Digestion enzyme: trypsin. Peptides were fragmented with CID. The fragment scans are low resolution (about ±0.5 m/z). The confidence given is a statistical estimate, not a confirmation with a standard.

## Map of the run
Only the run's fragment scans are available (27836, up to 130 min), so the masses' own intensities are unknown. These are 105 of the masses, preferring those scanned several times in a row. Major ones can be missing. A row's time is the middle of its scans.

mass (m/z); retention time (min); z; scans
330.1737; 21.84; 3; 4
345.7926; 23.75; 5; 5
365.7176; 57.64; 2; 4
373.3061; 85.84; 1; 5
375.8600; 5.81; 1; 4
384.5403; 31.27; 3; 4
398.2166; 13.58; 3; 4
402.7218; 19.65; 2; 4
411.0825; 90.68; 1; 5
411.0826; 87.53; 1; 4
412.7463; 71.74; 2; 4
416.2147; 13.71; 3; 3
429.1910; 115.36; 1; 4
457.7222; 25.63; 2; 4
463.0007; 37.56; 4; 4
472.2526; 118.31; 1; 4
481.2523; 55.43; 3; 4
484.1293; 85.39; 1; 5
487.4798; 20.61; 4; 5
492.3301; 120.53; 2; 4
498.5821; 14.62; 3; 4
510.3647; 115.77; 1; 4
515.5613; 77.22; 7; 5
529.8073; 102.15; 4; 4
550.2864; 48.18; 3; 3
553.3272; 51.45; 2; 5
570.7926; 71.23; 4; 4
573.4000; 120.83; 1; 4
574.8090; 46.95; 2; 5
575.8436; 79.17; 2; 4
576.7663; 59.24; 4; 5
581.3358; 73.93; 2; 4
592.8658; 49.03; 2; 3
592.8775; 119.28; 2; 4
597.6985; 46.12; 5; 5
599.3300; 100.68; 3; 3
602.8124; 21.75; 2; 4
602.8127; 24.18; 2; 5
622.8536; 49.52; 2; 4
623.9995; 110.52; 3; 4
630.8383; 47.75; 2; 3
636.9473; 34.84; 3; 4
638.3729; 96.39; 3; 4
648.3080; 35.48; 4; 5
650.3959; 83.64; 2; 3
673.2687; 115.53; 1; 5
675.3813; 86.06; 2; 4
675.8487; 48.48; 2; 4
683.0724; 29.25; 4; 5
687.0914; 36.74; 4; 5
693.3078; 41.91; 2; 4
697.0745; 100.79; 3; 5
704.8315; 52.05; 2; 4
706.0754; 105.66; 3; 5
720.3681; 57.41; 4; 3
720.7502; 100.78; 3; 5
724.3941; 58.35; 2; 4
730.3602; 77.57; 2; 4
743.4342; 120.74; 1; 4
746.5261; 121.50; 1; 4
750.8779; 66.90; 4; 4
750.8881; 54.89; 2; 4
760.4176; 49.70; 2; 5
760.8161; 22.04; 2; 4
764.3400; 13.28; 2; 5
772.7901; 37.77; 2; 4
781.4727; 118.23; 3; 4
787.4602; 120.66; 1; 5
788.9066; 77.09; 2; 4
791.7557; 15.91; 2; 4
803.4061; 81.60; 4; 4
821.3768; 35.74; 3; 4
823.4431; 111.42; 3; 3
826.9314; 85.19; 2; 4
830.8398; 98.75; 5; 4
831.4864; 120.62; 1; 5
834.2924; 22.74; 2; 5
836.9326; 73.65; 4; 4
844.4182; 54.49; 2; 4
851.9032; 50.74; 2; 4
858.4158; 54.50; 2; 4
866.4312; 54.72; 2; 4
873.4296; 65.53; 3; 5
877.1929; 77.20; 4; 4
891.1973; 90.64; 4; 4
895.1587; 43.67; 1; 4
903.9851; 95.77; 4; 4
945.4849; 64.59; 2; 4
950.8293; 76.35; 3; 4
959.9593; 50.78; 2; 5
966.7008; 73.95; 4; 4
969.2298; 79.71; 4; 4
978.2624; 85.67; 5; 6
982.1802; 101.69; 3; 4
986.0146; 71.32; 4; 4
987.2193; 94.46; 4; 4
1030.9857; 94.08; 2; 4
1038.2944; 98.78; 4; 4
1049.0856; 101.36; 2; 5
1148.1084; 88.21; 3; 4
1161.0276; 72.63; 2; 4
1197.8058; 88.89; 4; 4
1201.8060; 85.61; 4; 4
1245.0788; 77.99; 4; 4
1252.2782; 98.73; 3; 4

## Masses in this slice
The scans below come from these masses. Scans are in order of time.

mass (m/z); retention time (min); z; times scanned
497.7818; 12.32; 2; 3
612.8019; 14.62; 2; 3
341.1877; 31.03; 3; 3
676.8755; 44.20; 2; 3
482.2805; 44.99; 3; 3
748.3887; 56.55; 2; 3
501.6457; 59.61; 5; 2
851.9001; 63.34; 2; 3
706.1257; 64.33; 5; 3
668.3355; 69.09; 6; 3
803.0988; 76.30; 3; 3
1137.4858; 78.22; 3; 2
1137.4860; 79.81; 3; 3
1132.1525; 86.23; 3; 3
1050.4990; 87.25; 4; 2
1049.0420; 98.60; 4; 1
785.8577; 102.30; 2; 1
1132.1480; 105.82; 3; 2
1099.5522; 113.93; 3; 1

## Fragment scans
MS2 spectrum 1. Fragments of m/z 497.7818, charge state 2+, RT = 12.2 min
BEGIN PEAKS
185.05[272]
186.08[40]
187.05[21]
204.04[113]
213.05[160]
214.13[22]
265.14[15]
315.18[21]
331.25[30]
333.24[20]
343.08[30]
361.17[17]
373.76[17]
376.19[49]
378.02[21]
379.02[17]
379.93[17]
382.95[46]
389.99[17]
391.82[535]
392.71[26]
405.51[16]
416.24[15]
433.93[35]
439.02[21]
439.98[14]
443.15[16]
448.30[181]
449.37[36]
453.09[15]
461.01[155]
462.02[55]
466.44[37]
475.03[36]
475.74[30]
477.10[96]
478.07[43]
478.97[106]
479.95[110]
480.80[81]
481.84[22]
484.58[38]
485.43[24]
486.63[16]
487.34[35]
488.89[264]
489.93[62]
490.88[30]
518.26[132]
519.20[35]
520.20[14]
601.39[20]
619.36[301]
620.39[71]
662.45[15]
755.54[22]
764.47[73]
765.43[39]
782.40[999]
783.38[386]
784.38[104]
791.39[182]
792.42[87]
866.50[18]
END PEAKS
Hits:
#1 VIYTGKEGK [99%]
Annotation: 185.05 a2, 204.04 y2, 213.05 b2, 315.18 y3-H2O, 376.19 b3, 391.82 y7^2, 448.30 y8^2, 461.01 y4, 462.02 y4 iso1, 477.10 b4, 488.89 precursor-H2O^2, 518.26 y5, 519.20 y5 iso1, 619.36 y6, 620.39 y6 iso1, 764.47 y7-H2O, 782.40 y7, 783.38 y7 iso1, 791.39 b7, 792.42 b7 iso1

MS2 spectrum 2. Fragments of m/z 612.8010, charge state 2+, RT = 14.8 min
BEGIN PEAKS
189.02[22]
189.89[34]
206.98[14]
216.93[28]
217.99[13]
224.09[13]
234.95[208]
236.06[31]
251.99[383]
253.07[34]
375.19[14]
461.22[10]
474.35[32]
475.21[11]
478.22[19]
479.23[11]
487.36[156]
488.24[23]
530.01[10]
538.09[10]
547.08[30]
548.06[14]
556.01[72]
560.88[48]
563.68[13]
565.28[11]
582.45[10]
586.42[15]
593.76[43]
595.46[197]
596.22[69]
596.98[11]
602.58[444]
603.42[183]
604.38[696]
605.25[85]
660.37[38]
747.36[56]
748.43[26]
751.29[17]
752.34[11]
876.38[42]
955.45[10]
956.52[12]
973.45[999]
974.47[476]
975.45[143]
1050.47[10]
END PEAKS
Hits:
#1 NHPESGEVTVR [99%]
Annotation: 234.95 b2-NH3, 251.99 b2, 375.19 y3, 474.35 y4, 475.21 y4 iso1, 487.36 y9^2, 556.01 y10^2, 660.37 y6, 747.36 y7, 748.43 y7 iso1, 751.29 b7, 876.38 y8, 973.45 y9, 974.47 y9 iso1, 1050.47 b10

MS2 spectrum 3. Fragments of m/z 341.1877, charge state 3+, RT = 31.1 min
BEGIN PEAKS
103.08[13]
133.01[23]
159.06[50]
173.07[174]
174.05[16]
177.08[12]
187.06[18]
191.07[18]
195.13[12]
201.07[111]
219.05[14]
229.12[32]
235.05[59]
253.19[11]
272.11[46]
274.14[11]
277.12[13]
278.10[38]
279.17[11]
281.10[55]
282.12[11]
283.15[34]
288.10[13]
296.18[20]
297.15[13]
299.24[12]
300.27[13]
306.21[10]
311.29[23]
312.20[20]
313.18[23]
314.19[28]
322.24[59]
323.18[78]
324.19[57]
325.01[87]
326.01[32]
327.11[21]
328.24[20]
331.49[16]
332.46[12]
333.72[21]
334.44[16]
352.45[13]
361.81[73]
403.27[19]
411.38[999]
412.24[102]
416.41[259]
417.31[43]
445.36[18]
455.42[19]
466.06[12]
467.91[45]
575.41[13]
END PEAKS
Hits: not identified

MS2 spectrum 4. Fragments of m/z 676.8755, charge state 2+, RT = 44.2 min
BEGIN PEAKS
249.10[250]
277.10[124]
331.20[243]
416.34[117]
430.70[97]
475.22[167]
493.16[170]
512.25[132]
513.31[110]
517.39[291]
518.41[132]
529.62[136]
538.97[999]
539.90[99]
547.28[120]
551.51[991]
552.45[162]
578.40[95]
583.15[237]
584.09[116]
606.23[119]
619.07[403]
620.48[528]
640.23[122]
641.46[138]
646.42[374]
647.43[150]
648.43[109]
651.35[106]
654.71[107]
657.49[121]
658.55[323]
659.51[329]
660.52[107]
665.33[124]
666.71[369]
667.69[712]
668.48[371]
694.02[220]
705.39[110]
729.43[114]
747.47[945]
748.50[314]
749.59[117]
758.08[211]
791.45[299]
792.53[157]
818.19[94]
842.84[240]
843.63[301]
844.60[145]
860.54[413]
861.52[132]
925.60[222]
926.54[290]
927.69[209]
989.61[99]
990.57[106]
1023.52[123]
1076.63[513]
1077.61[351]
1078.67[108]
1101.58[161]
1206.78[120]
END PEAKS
Hits:
#1 LYSELTETLRK [99%]
Annotation: 249.10 a2, 277.10 b2, 416.34 y3, 475.22 b4-H2O, 493.16 b4, 517.39 y4, 518.41 y4 iso1, 538.97 y9^2, 606.23 b5, 620.48 y10^2, 646.42 y5, 647.43 y5 iso1, 667.69 precursor-H2O^2, 729.43 y6-H2O, 747.47 y6, 748.50 y6 iso1, 860.54 y7, 861.52 y7 iso1, 989.61 y8, 1076.63 y9, 1077.61 y9 iso1, 1206.78 b10

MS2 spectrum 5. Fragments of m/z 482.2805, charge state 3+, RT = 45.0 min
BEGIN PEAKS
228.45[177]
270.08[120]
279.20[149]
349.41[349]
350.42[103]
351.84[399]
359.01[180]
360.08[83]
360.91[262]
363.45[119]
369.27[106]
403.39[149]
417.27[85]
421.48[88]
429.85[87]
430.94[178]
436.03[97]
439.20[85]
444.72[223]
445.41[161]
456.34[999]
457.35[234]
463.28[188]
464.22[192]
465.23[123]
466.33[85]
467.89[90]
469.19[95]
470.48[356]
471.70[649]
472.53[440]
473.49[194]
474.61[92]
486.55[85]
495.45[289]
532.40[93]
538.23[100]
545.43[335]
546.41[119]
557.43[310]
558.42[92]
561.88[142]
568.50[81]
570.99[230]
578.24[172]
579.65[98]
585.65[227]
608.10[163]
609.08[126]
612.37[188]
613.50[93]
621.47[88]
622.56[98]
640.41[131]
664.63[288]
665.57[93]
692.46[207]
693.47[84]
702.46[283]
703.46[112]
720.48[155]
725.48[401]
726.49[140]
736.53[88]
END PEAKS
Hits:
#1 VLREGGIYTPALR [99%]
Annotation: 360.91 y6^2, 363.45 b7^2, 369.27 b3, 417.27 y7^2, 456.34 y4, 457.35 y4 iso1, 495.45 b9^2, 557.43 y5, 558.42 y5 iso1, 579.65 b11^2, 612.37 b6, 613.50 b6 iso1, 720.48 y6, 725.48 b7, 726.49 b7 iso1

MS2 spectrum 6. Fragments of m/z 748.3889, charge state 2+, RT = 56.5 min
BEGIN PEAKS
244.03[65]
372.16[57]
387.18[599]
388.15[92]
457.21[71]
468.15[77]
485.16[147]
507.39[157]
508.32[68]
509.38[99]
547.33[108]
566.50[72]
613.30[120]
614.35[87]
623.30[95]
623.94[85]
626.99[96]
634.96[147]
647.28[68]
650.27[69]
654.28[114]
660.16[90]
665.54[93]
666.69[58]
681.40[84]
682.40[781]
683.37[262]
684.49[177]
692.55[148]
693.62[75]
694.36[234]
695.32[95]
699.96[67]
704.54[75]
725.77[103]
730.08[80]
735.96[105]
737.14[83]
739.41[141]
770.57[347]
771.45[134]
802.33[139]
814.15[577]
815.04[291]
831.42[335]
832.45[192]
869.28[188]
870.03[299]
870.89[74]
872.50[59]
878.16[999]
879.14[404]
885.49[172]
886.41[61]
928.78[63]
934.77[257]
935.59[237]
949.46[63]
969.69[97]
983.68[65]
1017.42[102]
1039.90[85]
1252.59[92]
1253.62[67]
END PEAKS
Hits:
#1 SYLDSVHFFRPK [99%]
Annotation: 244.03 y2, 509.38 y8^2, 547.33 y4, 623.30 y10^2, 626.99 b10^2, 647.28 b6-H2O, 694.36 y5, 695.32 y5 iso1, 739.41 precursor-H2O^2, 802.33 b7, 831.42 y6, 832.45 y6 iso1, 949.46 b8, 1017.42 y8, 1252.59 b10, 1253.62 b10 iso1

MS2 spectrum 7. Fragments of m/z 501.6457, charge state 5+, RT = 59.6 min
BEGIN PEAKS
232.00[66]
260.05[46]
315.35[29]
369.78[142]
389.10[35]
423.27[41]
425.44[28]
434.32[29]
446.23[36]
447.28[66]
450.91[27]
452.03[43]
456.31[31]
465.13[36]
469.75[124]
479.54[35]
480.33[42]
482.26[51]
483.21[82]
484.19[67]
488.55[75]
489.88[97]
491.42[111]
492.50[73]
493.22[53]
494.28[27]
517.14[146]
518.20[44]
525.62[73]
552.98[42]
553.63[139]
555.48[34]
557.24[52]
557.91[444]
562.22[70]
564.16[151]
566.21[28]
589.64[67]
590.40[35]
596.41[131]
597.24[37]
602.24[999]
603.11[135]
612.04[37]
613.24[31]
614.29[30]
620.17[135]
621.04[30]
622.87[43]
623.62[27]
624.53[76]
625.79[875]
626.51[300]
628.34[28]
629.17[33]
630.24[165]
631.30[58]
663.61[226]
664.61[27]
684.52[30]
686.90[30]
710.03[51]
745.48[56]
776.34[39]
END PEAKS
Hits:
#1 C[Carbamidomethyl]VEQLANWHKELEEYKNASR [99%]
Annotation: 260.05 b2, 369.78 y6^2, 389.10 b3, 447.28 y4, 517.14 b4, 518.20 b4 iso1, 564.16 y13^3, 602.24 y14^3, 625.79 y15^3, 630.24 b5, 631.30 b5 iso1, 663.61 y16^3

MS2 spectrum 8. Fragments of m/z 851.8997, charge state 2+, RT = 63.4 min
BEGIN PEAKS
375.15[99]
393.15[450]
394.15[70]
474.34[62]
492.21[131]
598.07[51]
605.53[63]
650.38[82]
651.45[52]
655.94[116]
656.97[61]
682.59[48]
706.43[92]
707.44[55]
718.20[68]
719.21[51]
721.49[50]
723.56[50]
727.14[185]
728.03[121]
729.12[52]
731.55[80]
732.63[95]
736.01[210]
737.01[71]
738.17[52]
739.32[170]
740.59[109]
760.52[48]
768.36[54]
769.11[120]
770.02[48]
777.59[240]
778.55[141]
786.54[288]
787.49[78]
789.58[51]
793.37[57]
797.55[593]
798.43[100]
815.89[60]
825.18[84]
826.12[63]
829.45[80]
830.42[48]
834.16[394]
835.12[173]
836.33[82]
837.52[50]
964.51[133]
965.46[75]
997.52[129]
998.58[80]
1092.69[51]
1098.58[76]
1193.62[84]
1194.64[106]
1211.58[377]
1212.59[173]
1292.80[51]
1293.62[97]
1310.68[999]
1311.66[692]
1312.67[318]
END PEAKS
Hits:
#1 DLHNMQNGSTLVC[Carbamidomethyl]TL [99%]
Annotation: 375.15 y3-H2O, 393.15 y3, 394.15 y3 iso1, 474.34 y4-H2O, 492.21 y4, 655.94 b12^2, 706.43 y6, 707.44 y6 iso1, 721.49 b6-H2O, 736.01 b13^2, 739.32 b6, 786.54 b14^2, 793.37 y7, 964.51 y9, 965.46 y9 iso1, 997.52 b9, 998.58 b9 iso1, 1092.69 y10, 1098.58 b10, 1193.62 b11-H2O, 1194.64 b11-NH3, 1211.58 b11, 1212.59 b11 iso1, 1293.62 b12-NH3, 1310.68 b12, 1311.66 b12 iso1

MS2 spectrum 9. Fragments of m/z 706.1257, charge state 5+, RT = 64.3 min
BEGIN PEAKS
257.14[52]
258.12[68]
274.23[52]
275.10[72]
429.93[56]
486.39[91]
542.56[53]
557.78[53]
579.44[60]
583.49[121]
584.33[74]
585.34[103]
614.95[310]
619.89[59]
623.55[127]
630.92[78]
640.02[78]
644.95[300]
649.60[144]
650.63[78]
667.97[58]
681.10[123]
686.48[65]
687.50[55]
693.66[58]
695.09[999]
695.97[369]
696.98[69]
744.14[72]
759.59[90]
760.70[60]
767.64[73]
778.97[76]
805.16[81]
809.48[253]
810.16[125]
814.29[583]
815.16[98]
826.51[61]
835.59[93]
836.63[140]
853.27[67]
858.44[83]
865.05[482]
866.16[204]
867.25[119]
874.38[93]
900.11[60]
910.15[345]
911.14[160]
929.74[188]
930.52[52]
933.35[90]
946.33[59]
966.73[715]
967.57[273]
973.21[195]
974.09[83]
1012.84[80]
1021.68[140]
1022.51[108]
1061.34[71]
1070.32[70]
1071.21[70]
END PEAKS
Hits:
#1 KLGYTTGHIWAC[Carbamidomethyl]PPSEGDDYIFHC[Carbamidomethyl]HPPDQK [99%]
Annotation: 257.14 y2-H2O, 258.12 y2-NH3, 275.10 y2, 429.93 b8^2, 486.39 b9^2, 579.44 b10^2, 583.49 y9^2, 614.95 b11^2, 640.02 y10^2, 695.09 b12^2, 778.97 y12^2, 835.59 b15^2, 836.63 y13^2, 858.44 b8, 865.05 y14^2, 900.11 b16^2, 929.74 y15^2, 973.21 y16^2, 1021.68 y17^2

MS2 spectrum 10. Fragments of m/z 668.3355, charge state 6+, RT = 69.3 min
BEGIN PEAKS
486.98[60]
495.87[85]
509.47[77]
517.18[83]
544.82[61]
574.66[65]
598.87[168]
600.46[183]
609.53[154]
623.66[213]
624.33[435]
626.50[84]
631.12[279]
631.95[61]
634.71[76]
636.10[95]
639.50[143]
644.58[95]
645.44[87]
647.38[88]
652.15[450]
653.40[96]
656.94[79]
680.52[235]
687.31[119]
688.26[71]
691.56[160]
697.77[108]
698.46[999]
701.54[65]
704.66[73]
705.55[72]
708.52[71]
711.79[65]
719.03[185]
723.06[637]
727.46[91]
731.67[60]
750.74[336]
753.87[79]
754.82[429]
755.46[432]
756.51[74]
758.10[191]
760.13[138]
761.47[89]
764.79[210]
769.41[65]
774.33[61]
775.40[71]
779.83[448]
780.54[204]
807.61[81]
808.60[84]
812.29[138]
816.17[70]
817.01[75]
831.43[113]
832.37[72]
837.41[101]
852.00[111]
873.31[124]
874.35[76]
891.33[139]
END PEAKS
Hits:
#1 DANDTGSTEVQVALLTAQINHLQGHFAEHKKDHHSR [40%]
Annotation: 517.18 b5, 873.31 b9-H2O, 891.33 b9

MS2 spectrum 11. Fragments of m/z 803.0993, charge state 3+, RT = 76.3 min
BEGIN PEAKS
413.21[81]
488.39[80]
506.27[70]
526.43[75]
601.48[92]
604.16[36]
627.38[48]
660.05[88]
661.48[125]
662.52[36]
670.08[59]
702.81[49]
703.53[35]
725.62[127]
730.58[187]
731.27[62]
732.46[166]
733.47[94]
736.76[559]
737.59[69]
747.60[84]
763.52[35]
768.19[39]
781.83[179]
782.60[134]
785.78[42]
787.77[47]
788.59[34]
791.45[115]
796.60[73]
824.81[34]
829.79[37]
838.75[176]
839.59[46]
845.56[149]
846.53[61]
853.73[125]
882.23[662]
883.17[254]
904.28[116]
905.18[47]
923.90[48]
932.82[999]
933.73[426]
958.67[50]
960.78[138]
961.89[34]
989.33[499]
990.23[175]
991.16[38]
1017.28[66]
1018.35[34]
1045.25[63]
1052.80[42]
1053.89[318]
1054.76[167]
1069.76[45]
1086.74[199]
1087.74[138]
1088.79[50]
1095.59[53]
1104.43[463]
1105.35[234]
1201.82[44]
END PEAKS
Hits:
#1 SLTELTGNPRHDQLLMLIAER [99%]
Annotation: 413.21 b4-H2O, 488.39 y4, 601.48 y5 or y10^2, 604.16 b11^2, 627.38 b6-H2O, 660.05 y17^3, 661.48 b12^2, 670.08 y11^2, 725.62 b13^2, 732.46 y6, 733.47 y6 iso1, 736.76 y19^3, 781.83 b14^2, 796.60 y13^2, 838.75 b15^2, 845.56 y7, 846.53 y7 iso1, 853.73 y14^2, 882.23 y15^2, 904.28 b16^2, 932.82 y16^2, 958.67 y8, 960.78 b17^2, 989.33 y17^2, 1017.28 b18^2, 1052.80 b19^2, 1053.89 y18^2, 1086.74 y9, 1087.74 y9 iso1, 1104.43 y19^2, 1201.82 y10

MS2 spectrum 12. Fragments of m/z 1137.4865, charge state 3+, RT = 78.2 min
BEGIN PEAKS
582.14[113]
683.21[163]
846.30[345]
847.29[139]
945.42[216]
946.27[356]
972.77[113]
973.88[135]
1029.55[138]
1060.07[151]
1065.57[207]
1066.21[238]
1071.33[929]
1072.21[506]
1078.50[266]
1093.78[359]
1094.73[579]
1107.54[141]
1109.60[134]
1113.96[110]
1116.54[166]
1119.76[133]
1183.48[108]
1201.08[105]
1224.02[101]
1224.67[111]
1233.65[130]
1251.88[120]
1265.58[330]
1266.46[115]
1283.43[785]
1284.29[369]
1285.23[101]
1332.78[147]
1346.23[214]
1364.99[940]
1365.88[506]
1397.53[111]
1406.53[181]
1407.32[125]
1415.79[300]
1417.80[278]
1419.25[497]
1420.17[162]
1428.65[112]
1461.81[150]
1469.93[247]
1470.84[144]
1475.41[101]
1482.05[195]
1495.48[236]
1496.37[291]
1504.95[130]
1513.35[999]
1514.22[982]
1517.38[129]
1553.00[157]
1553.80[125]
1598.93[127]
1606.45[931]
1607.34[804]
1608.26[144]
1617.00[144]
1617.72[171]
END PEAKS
Hits:
#1 AQWSTM[Oxidation]C[Carbamidomethyl]MLVELHTQSQDRFVYTC[Carbamidomethyl]NEC[Carbamidomethyl] [65%]
#2 AQWSTMC[Carbamidomethyl]M[Oxidation]LVELHTQSQDRFVYTC[Carbamidomethyl]NEC[Carbamidomethyl] [35%]
Annotation under the best match: 582.14 y4, 683.21 y5, 846.30 y6, 847.29 y6 iso1, 945.42 y7, 972.77 y15^2, 1029.55 y16^2, 1071.33 y25^3, 1093.78 y17^2, 1107.54 b9-H2O, 1113.96 y26^3, 1224.67 b10 or b20-H2O^2, 1233.65 b20^2, 1265.58 y20^2, 1283.43 b21^2, 1364.99 b22^2, 1419.25 y22^2, 1469.93 y23^2, 1495.48 b24^2, 1513.35 y24^2, 1606.45 y25^2, 1617.00 b26^2

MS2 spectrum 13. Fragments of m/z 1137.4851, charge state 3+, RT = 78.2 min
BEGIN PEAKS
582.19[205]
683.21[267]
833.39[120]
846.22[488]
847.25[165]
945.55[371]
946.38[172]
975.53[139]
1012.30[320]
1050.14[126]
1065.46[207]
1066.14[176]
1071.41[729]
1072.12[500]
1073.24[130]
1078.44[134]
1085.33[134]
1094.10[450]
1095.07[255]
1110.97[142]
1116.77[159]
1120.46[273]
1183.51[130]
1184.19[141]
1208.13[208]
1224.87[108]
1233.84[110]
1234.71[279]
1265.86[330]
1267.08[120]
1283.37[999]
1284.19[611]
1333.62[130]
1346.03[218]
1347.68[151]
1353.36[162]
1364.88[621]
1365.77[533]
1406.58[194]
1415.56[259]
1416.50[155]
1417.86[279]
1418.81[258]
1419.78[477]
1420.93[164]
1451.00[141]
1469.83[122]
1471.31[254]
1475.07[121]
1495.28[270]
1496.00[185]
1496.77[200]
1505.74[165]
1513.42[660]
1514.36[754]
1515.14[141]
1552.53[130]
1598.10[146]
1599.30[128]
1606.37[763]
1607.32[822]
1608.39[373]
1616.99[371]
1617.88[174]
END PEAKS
Hits:
#1 AQWSTM[Oxidation]C[Carbamidomethyl]MLVELHTQSQDRFVYTC[Carbamidomethyl]NEC[Carbamidomethyl] [60%]
#2 AQWSTMC[Carbamidomethyl]M[Oxidation]LVELHTQSQDRFVYTC[Carbamidomethyl]NEC[Carbamidomethyl] [40%]
Annotation under the best match: 582.19 y4, 683.21 y5, 846.22 y6, 847.25 y6 iso1, 945.55 y7, 946.38 y7 iso1, 1012.30 b8, 1071.41 y25^3, 1078.44 b26^3, 1094.10 y17^2, 1233.84 b20^2, 1265.86 y20^2, 1283.37 b21^2, 1346.03 y21^2, 1353.36 b11, 1364.88 b22^2, 1415.56 b23^2, 1469.83 y23^2, 1495.28 b24^2, 1513.42 y24^2, 1552.53 b25^2, 1606.37 y25^2, 1616.99 b26^2

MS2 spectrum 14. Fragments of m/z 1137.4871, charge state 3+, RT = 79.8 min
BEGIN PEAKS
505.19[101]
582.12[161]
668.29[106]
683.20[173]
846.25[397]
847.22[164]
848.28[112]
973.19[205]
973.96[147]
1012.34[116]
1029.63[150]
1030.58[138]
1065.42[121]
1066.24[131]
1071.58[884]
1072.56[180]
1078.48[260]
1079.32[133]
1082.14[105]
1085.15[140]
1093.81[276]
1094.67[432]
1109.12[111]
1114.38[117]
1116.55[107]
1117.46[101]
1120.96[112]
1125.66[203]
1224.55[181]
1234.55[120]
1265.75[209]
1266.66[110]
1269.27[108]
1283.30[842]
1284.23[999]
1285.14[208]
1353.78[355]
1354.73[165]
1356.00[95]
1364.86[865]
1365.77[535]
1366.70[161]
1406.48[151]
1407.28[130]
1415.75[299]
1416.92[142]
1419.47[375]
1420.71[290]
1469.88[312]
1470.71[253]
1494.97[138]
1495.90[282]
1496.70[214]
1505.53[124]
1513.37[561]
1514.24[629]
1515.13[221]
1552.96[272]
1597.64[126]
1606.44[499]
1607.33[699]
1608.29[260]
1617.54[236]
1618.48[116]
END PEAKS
Hits:
#1 AQWSTMC[Carbamidomethyl]M[Oxidation]LVELHTQSQDRFVYTC[Carbamidomethyl]NEC[Carbamidomethyl] [50%]
#2 AQWSTM[Oxidation]C[Carbamidomethyl]MLVELHTQSQDRFVYTC[Carbamidomethyl]NEC[Carbamidomethyl] [45%]
Annotation under the best match: 582.12 y4, 683.20 y5, 846.25 y6, 847.22 y6 iso1, 973.19 y15^2, 1012.34 b8, 1029.63 y16^2, 1071.58 y25^3, 1078.48 b26^3, 1082.14 b18^2, 1085.15 y17-H2O^2, 1224.55 b10, 1283.30 b21^2, 1353.78 y21^2, 1364.86 b22^2, 1419.47 y22^2, 1469.88 y23^2, 1513.37 y24^2, 1606.44 y25^2

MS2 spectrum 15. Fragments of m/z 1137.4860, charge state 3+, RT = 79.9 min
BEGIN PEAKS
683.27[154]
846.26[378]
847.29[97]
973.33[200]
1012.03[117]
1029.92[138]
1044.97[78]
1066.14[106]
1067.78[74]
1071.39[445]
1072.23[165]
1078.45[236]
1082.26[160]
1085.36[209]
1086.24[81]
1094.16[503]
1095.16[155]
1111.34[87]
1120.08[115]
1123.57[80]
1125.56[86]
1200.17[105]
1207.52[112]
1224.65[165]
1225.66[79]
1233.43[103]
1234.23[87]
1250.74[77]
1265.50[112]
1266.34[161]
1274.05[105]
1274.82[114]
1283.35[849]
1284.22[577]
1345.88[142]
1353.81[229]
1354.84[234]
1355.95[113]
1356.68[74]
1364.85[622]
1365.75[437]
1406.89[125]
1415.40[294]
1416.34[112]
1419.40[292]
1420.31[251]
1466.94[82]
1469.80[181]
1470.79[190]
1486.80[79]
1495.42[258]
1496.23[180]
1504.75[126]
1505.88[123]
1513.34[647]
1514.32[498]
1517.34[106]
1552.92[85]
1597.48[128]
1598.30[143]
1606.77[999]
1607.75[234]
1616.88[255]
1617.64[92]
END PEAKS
Hits:
#1 AQWSTM[Oxidation]C[Carbamidomethyl]MLVELHTQSQDRFVYTC[Carbamidomethyl]NEC[Carbamidomethyl] [80%]
#2 AQWSTMC[Carbamidomethyl]M[Oxidation]LVELHTQSQDRFVYTC[Carbamidomethyl]NEC[Carbamidomethyl] [20%]
Annotation under the best match: 683.27 y5, 846.26 y6, 847.29 y6 iso1, 973.33 y15^2, 1071.39 y25^3, 1078.45 b26^3, 1082.26 b18^2, 1094.16 y17^2, 1125.56 b9, 1200.17 y19^2, 1207.52 b10-NH3, 1224.65 b10, 1225.66 b10 iso1, 1283.35 b21^2, 1345.88 y21^2, 1353.81 b11, 1354.84 b11 iso1, 1364.85 b22^2, 1415.40 b23^2, 1419.40 y22^2, 1466.94 b12, 1469.80 y23^2, 1495.42 b24^2, 1513.34 y24^2, 1616.88 b26^2

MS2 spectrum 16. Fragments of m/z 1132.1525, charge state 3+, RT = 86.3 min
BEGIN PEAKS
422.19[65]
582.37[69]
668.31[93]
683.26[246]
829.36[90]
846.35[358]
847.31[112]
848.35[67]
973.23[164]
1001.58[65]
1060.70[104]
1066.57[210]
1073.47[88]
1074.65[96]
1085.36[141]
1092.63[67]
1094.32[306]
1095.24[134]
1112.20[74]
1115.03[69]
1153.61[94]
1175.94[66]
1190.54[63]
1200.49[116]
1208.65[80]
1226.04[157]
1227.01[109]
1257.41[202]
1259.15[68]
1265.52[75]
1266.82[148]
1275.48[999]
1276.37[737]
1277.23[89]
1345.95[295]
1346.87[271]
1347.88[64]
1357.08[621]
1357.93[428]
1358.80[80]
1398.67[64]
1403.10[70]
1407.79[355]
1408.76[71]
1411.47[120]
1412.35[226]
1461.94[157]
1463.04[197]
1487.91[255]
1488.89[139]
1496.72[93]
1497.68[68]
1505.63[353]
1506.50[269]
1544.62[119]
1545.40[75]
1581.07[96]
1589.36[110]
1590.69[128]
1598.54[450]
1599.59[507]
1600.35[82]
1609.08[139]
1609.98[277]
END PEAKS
Hits:
#1 AQWSTMC[Carbamidomethyl]MLVELHTQSQDRFVYTC[Carbamidomethyl]NEC[Carbamidomethyl] [99%]
Annotation: 422.19 y3, 582.37 y4, 683.26 y5, 846.35 y6, 973.23 y15^2, 1094.32 y17^2, 1190.54 b10-H2O, 1200.49 y19^2, 1208.65 b10, 1226.04 b20^2, 1265.52 y20^2, 1275.48 b21^2, 1345.95 y21^2, 1357.08 b22^2, 1411.47 y22^2, 1461.94 y23^2, 1505.63 y24^2, 1544.62 b25^2, 1589.36 y25-H2O^2, 1598.54 y25^2, 1609.08 b26^2

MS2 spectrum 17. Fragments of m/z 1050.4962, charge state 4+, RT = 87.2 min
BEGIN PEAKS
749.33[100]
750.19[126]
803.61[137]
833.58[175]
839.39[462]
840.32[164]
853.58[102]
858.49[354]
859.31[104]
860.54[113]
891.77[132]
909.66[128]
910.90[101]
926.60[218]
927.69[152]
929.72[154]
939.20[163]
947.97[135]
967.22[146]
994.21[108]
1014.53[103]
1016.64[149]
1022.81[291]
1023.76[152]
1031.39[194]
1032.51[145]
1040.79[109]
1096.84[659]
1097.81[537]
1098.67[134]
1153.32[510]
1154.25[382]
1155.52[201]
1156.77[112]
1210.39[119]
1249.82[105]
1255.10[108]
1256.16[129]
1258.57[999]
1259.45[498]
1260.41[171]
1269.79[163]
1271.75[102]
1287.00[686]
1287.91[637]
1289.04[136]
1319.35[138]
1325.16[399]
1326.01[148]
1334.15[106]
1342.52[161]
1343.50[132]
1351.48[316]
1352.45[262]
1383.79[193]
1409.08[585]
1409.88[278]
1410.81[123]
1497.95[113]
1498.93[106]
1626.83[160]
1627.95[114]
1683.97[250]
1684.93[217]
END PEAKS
Hits:
#1 IIGATAHYVNDNLDEGPIIMQ[Deamidated]DVIHVDHTYTAEDMMR [65%]
Annotation: 803.61 y13^2, 853.58 y7, 858.49 y22^3, 926.60 b9, 927.69 b9 iso1, 947.97 b18^2, 967.22 y16^2, 1016.64 y8, 1040.79 b10, 1096.84 y18^2, 1153.32 y19^2, 1155.52 b11, 1210.39 y20^2, 1258.57 y21^2, 1269.79 b12, 1287.00 y22^2, 1325.16 y35^3, 1351.48 y23^2, 1409.08 y24^2, 1497.95 b14, 1498.93 b14 iso1, 1626.83 b15, 1627.95 b15 iso1, 1683.97 b16, 1684.93 b16 iso1

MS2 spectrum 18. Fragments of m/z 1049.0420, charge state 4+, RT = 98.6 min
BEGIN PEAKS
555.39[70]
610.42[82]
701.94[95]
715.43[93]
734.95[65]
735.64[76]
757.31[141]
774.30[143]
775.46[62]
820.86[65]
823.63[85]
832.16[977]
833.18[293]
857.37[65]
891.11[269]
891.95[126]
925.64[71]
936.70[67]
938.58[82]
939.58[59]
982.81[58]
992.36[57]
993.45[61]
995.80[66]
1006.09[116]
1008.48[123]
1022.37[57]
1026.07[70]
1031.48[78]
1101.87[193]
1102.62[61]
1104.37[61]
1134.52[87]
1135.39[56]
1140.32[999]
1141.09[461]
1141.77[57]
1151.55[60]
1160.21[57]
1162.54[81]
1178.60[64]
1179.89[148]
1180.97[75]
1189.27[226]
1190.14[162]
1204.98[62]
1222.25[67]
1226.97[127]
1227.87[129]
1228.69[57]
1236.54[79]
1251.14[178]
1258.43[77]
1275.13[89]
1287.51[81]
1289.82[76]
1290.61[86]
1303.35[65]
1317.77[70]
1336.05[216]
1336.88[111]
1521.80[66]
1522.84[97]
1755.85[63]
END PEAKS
Hits:
#1 AGIEAANFPFC[Carbamidomethyl]TIEPNTGVVPMPDPRLDQLAEIVKPQR isolated at M+2 [75%]
#2 AGIEAANFPFC[Carbamidomethyl]TIEPNTGVVPMPDPRLDQLAEIVKPQ[Deamidated]R isolated at M+1 [5%]
Annotation under the best match: 610.42 y5-NH3 or b7-NH3, 734.95 y19^3, 757.31 b8-NH3, 774.30 b8, 775.46 b8 iso1, 832.16 y14^2, 891.11 y24^3, 1101.87 y19^2, 1140.32 y30^3, 1178.60 b11, 1179.89 y21^2, 1189.27 y31^3, 1226.97 y32^3, 1287.51 y23^2, 1336.05 y24^2, 1521.80 b14

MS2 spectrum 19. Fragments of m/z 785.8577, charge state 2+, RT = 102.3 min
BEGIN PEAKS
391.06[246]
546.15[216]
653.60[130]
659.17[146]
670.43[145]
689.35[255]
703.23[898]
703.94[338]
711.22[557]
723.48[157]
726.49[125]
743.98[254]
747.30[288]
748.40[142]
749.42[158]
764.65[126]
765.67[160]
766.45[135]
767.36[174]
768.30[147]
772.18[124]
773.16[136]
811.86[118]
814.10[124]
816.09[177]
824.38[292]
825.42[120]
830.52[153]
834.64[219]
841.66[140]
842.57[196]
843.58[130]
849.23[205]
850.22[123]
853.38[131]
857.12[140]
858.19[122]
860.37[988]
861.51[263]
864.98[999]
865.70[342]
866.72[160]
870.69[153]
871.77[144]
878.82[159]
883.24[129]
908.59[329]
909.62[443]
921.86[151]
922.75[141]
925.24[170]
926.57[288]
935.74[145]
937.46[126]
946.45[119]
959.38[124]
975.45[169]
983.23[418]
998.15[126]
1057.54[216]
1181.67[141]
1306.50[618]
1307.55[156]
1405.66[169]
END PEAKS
Hits:
#1 SGMNPFLLDSEDVF [99%]
Annotation: 711.22 y6, 747.30 b7, 748.40 b7 iso1, 824.38 y7, 825.42 y7 iso1, 860.37 b8, 861.51 b8 iso1, 937.46 y8, 975.45 b9, 1306.50 b12, 1307.55 b12 iso1, 1405.66 b13

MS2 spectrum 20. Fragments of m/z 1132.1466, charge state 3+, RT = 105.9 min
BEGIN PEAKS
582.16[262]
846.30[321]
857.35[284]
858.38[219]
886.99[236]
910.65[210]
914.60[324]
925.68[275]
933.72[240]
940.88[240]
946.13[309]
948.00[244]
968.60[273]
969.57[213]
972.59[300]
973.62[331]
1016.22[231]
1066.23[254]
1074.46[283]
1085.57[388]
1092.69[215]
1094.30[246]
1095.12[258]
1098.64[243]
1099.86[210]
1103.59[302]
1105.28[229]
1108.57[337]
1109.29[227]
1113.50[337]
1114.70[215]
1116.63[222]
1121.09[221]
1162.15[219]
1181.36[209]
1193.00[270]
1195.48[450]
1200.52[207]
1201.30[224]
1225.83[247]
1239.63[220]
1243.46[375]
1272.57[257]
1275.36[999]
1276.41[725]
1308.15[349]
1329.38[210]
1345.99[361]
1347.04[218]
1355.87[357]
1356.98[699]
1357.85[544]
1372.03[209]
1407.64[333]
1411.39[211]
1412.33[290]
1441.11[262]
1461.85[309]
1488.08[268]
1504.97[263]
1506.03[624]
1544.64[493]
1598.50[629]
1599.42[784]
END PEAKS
Same precursor as scan 16, but 20 min later. Shared peaks include that scan's y4, y6, y17^2, y19^2, y21^2, y22^2, y23^2 and y25^2.
Hits:
#1 AQWSTMC[Carbamidomethyl]MLVELHTQSQDRFVYTC[Carbamidomethyl]NEC[Carbamidomethyl] [90%]
Annotation: 582.16 y4, 846.30 y6, 1074.46 y8-H2O or b18^2, 1094.30 y17^2, 1108.57 y26^3, 1109.29 b9, 1200.52 y19^2, 1225.83 b20^2, 1275.36 b21^2, 1345.99 y21^2, 1356.98 b22^2, 1407.64 b23^2, 1411.39 y22^2, 1461.85 y23^2, 1504.97 y24^2, 1544.64 b25^2, 1598.50 y25^2

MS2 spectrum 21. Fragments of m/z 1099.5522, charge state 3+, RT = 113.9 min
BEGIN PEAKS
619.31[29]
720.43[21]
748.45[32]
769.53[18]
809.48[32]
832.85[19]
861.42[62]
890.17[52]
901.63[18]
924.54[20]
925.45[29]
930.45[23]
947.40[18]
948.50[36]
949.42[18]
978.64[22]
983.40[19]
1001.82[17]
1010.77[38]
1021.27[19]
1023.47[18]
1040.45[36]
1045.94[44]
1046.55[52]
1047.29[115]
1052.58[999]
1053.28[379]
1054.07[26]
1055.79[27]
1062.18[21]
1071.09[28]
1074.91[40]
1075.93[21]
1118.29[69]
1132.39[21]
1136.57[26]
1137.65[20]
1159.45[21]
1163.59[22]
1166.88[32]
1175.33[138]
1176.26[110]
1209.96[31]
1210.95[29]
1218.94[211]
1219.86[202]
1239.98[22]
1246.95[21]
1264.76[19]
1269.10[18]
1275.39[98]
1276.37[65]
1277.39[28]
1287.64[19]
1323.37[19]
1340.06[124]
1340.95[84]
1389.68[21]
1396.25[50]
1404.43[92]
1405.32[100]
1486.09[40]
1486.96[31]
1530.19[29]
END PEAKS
Hits:
#1 AAPSYEELSNSQELLETGIKVIDLMCPFAK [90%]
Annotation: 619.31 b6, 748.45 b7, 809.48 y7, 861.42 b8, 924.54 y8, 930.45 b9-H2O, 948.50 b9, 949.42 b9 iso1, 1010.77 y18^2, 1052.58 y28^3, 1118.29 y20^2, 1132.39 b11-NH3, 1136.57 y10, 1137.65 y10 iso1, 1175.33 y21^2, 1218.94 y22^2, 1275.39 y23^2, 1340.06 y24^2, 1389.68 b13-NH3, 1404.43 y25^2

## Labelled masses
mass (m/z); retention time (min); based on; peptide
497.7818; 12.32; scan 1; VIYTGKEGK
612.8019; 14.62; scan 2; NHPESGEVTVR
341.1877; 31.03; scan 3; no label
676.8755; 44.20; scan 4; LYSELTETLRK
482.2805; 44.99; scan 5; VLREGGIYTPALR
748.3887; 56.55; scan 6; SYLDSVHFFRPK
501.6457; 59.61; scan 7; C[Carbamidomethyl]VEQLANWHKELEEYKNASR
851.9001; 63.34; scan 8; DLHNMQNGSTLVC[Carbamidomethyl]TL
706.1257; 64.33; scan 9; KLGYTTGHIWAC[Carbamidomethyl]PPSEGDDYIFHC[Carbamidomethyl]HPPDQK
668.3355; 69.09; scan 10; DANDTGSTEVQVALLTAQINHLQGHFAEHKKDHHSR (only a guess)
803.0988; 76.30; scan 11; SLTELTGNPRHDQLLMLIAER
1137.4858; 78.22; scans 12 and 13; AQWSTM[Oxidation]C[Carbamidomethyl]MLVELHTQSQDRFVYTC[Carbamidomethyl]NEC[Carbamidomethyl] (site uncertain)
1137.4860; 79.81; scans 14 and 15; AQWSTM[Oxidation]C[Carbamidomethyl]MLVELHTQSQDRFVYTC[Carbamidomethyl]NEC[Carbamidomethyl] (site uncertain)
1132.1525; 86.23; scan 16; AQWSTMC[Carbamidomethyl]MLVELHTQSQDRFVYTC[Carbamidomethyl]NEC[Carbamidomethyl]
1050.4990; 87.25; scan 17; IIGATAHYVNDNLDEGPIIMQ[Deamidated]DVIHVDHTYTAEDMMR (uncertain)
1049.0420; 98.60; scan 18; AGIEAANFPFC[Carbamidomethyl]TIEPNTGVVPMPDPRLDQLAEIVKPQR isolated at M+2 (uncertain)
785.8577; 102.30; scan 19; SGMNPFLLDSEDVF
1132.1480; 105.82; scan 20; AQWSTMC[Carbamidomethyl]MLVELHTQSQDRFVYTC[Carbamidomethyl]NEC[Carbamidomethyl]
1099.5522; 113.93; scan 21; AAPSYEELSNSQELLETGIKVIDLMCPFAK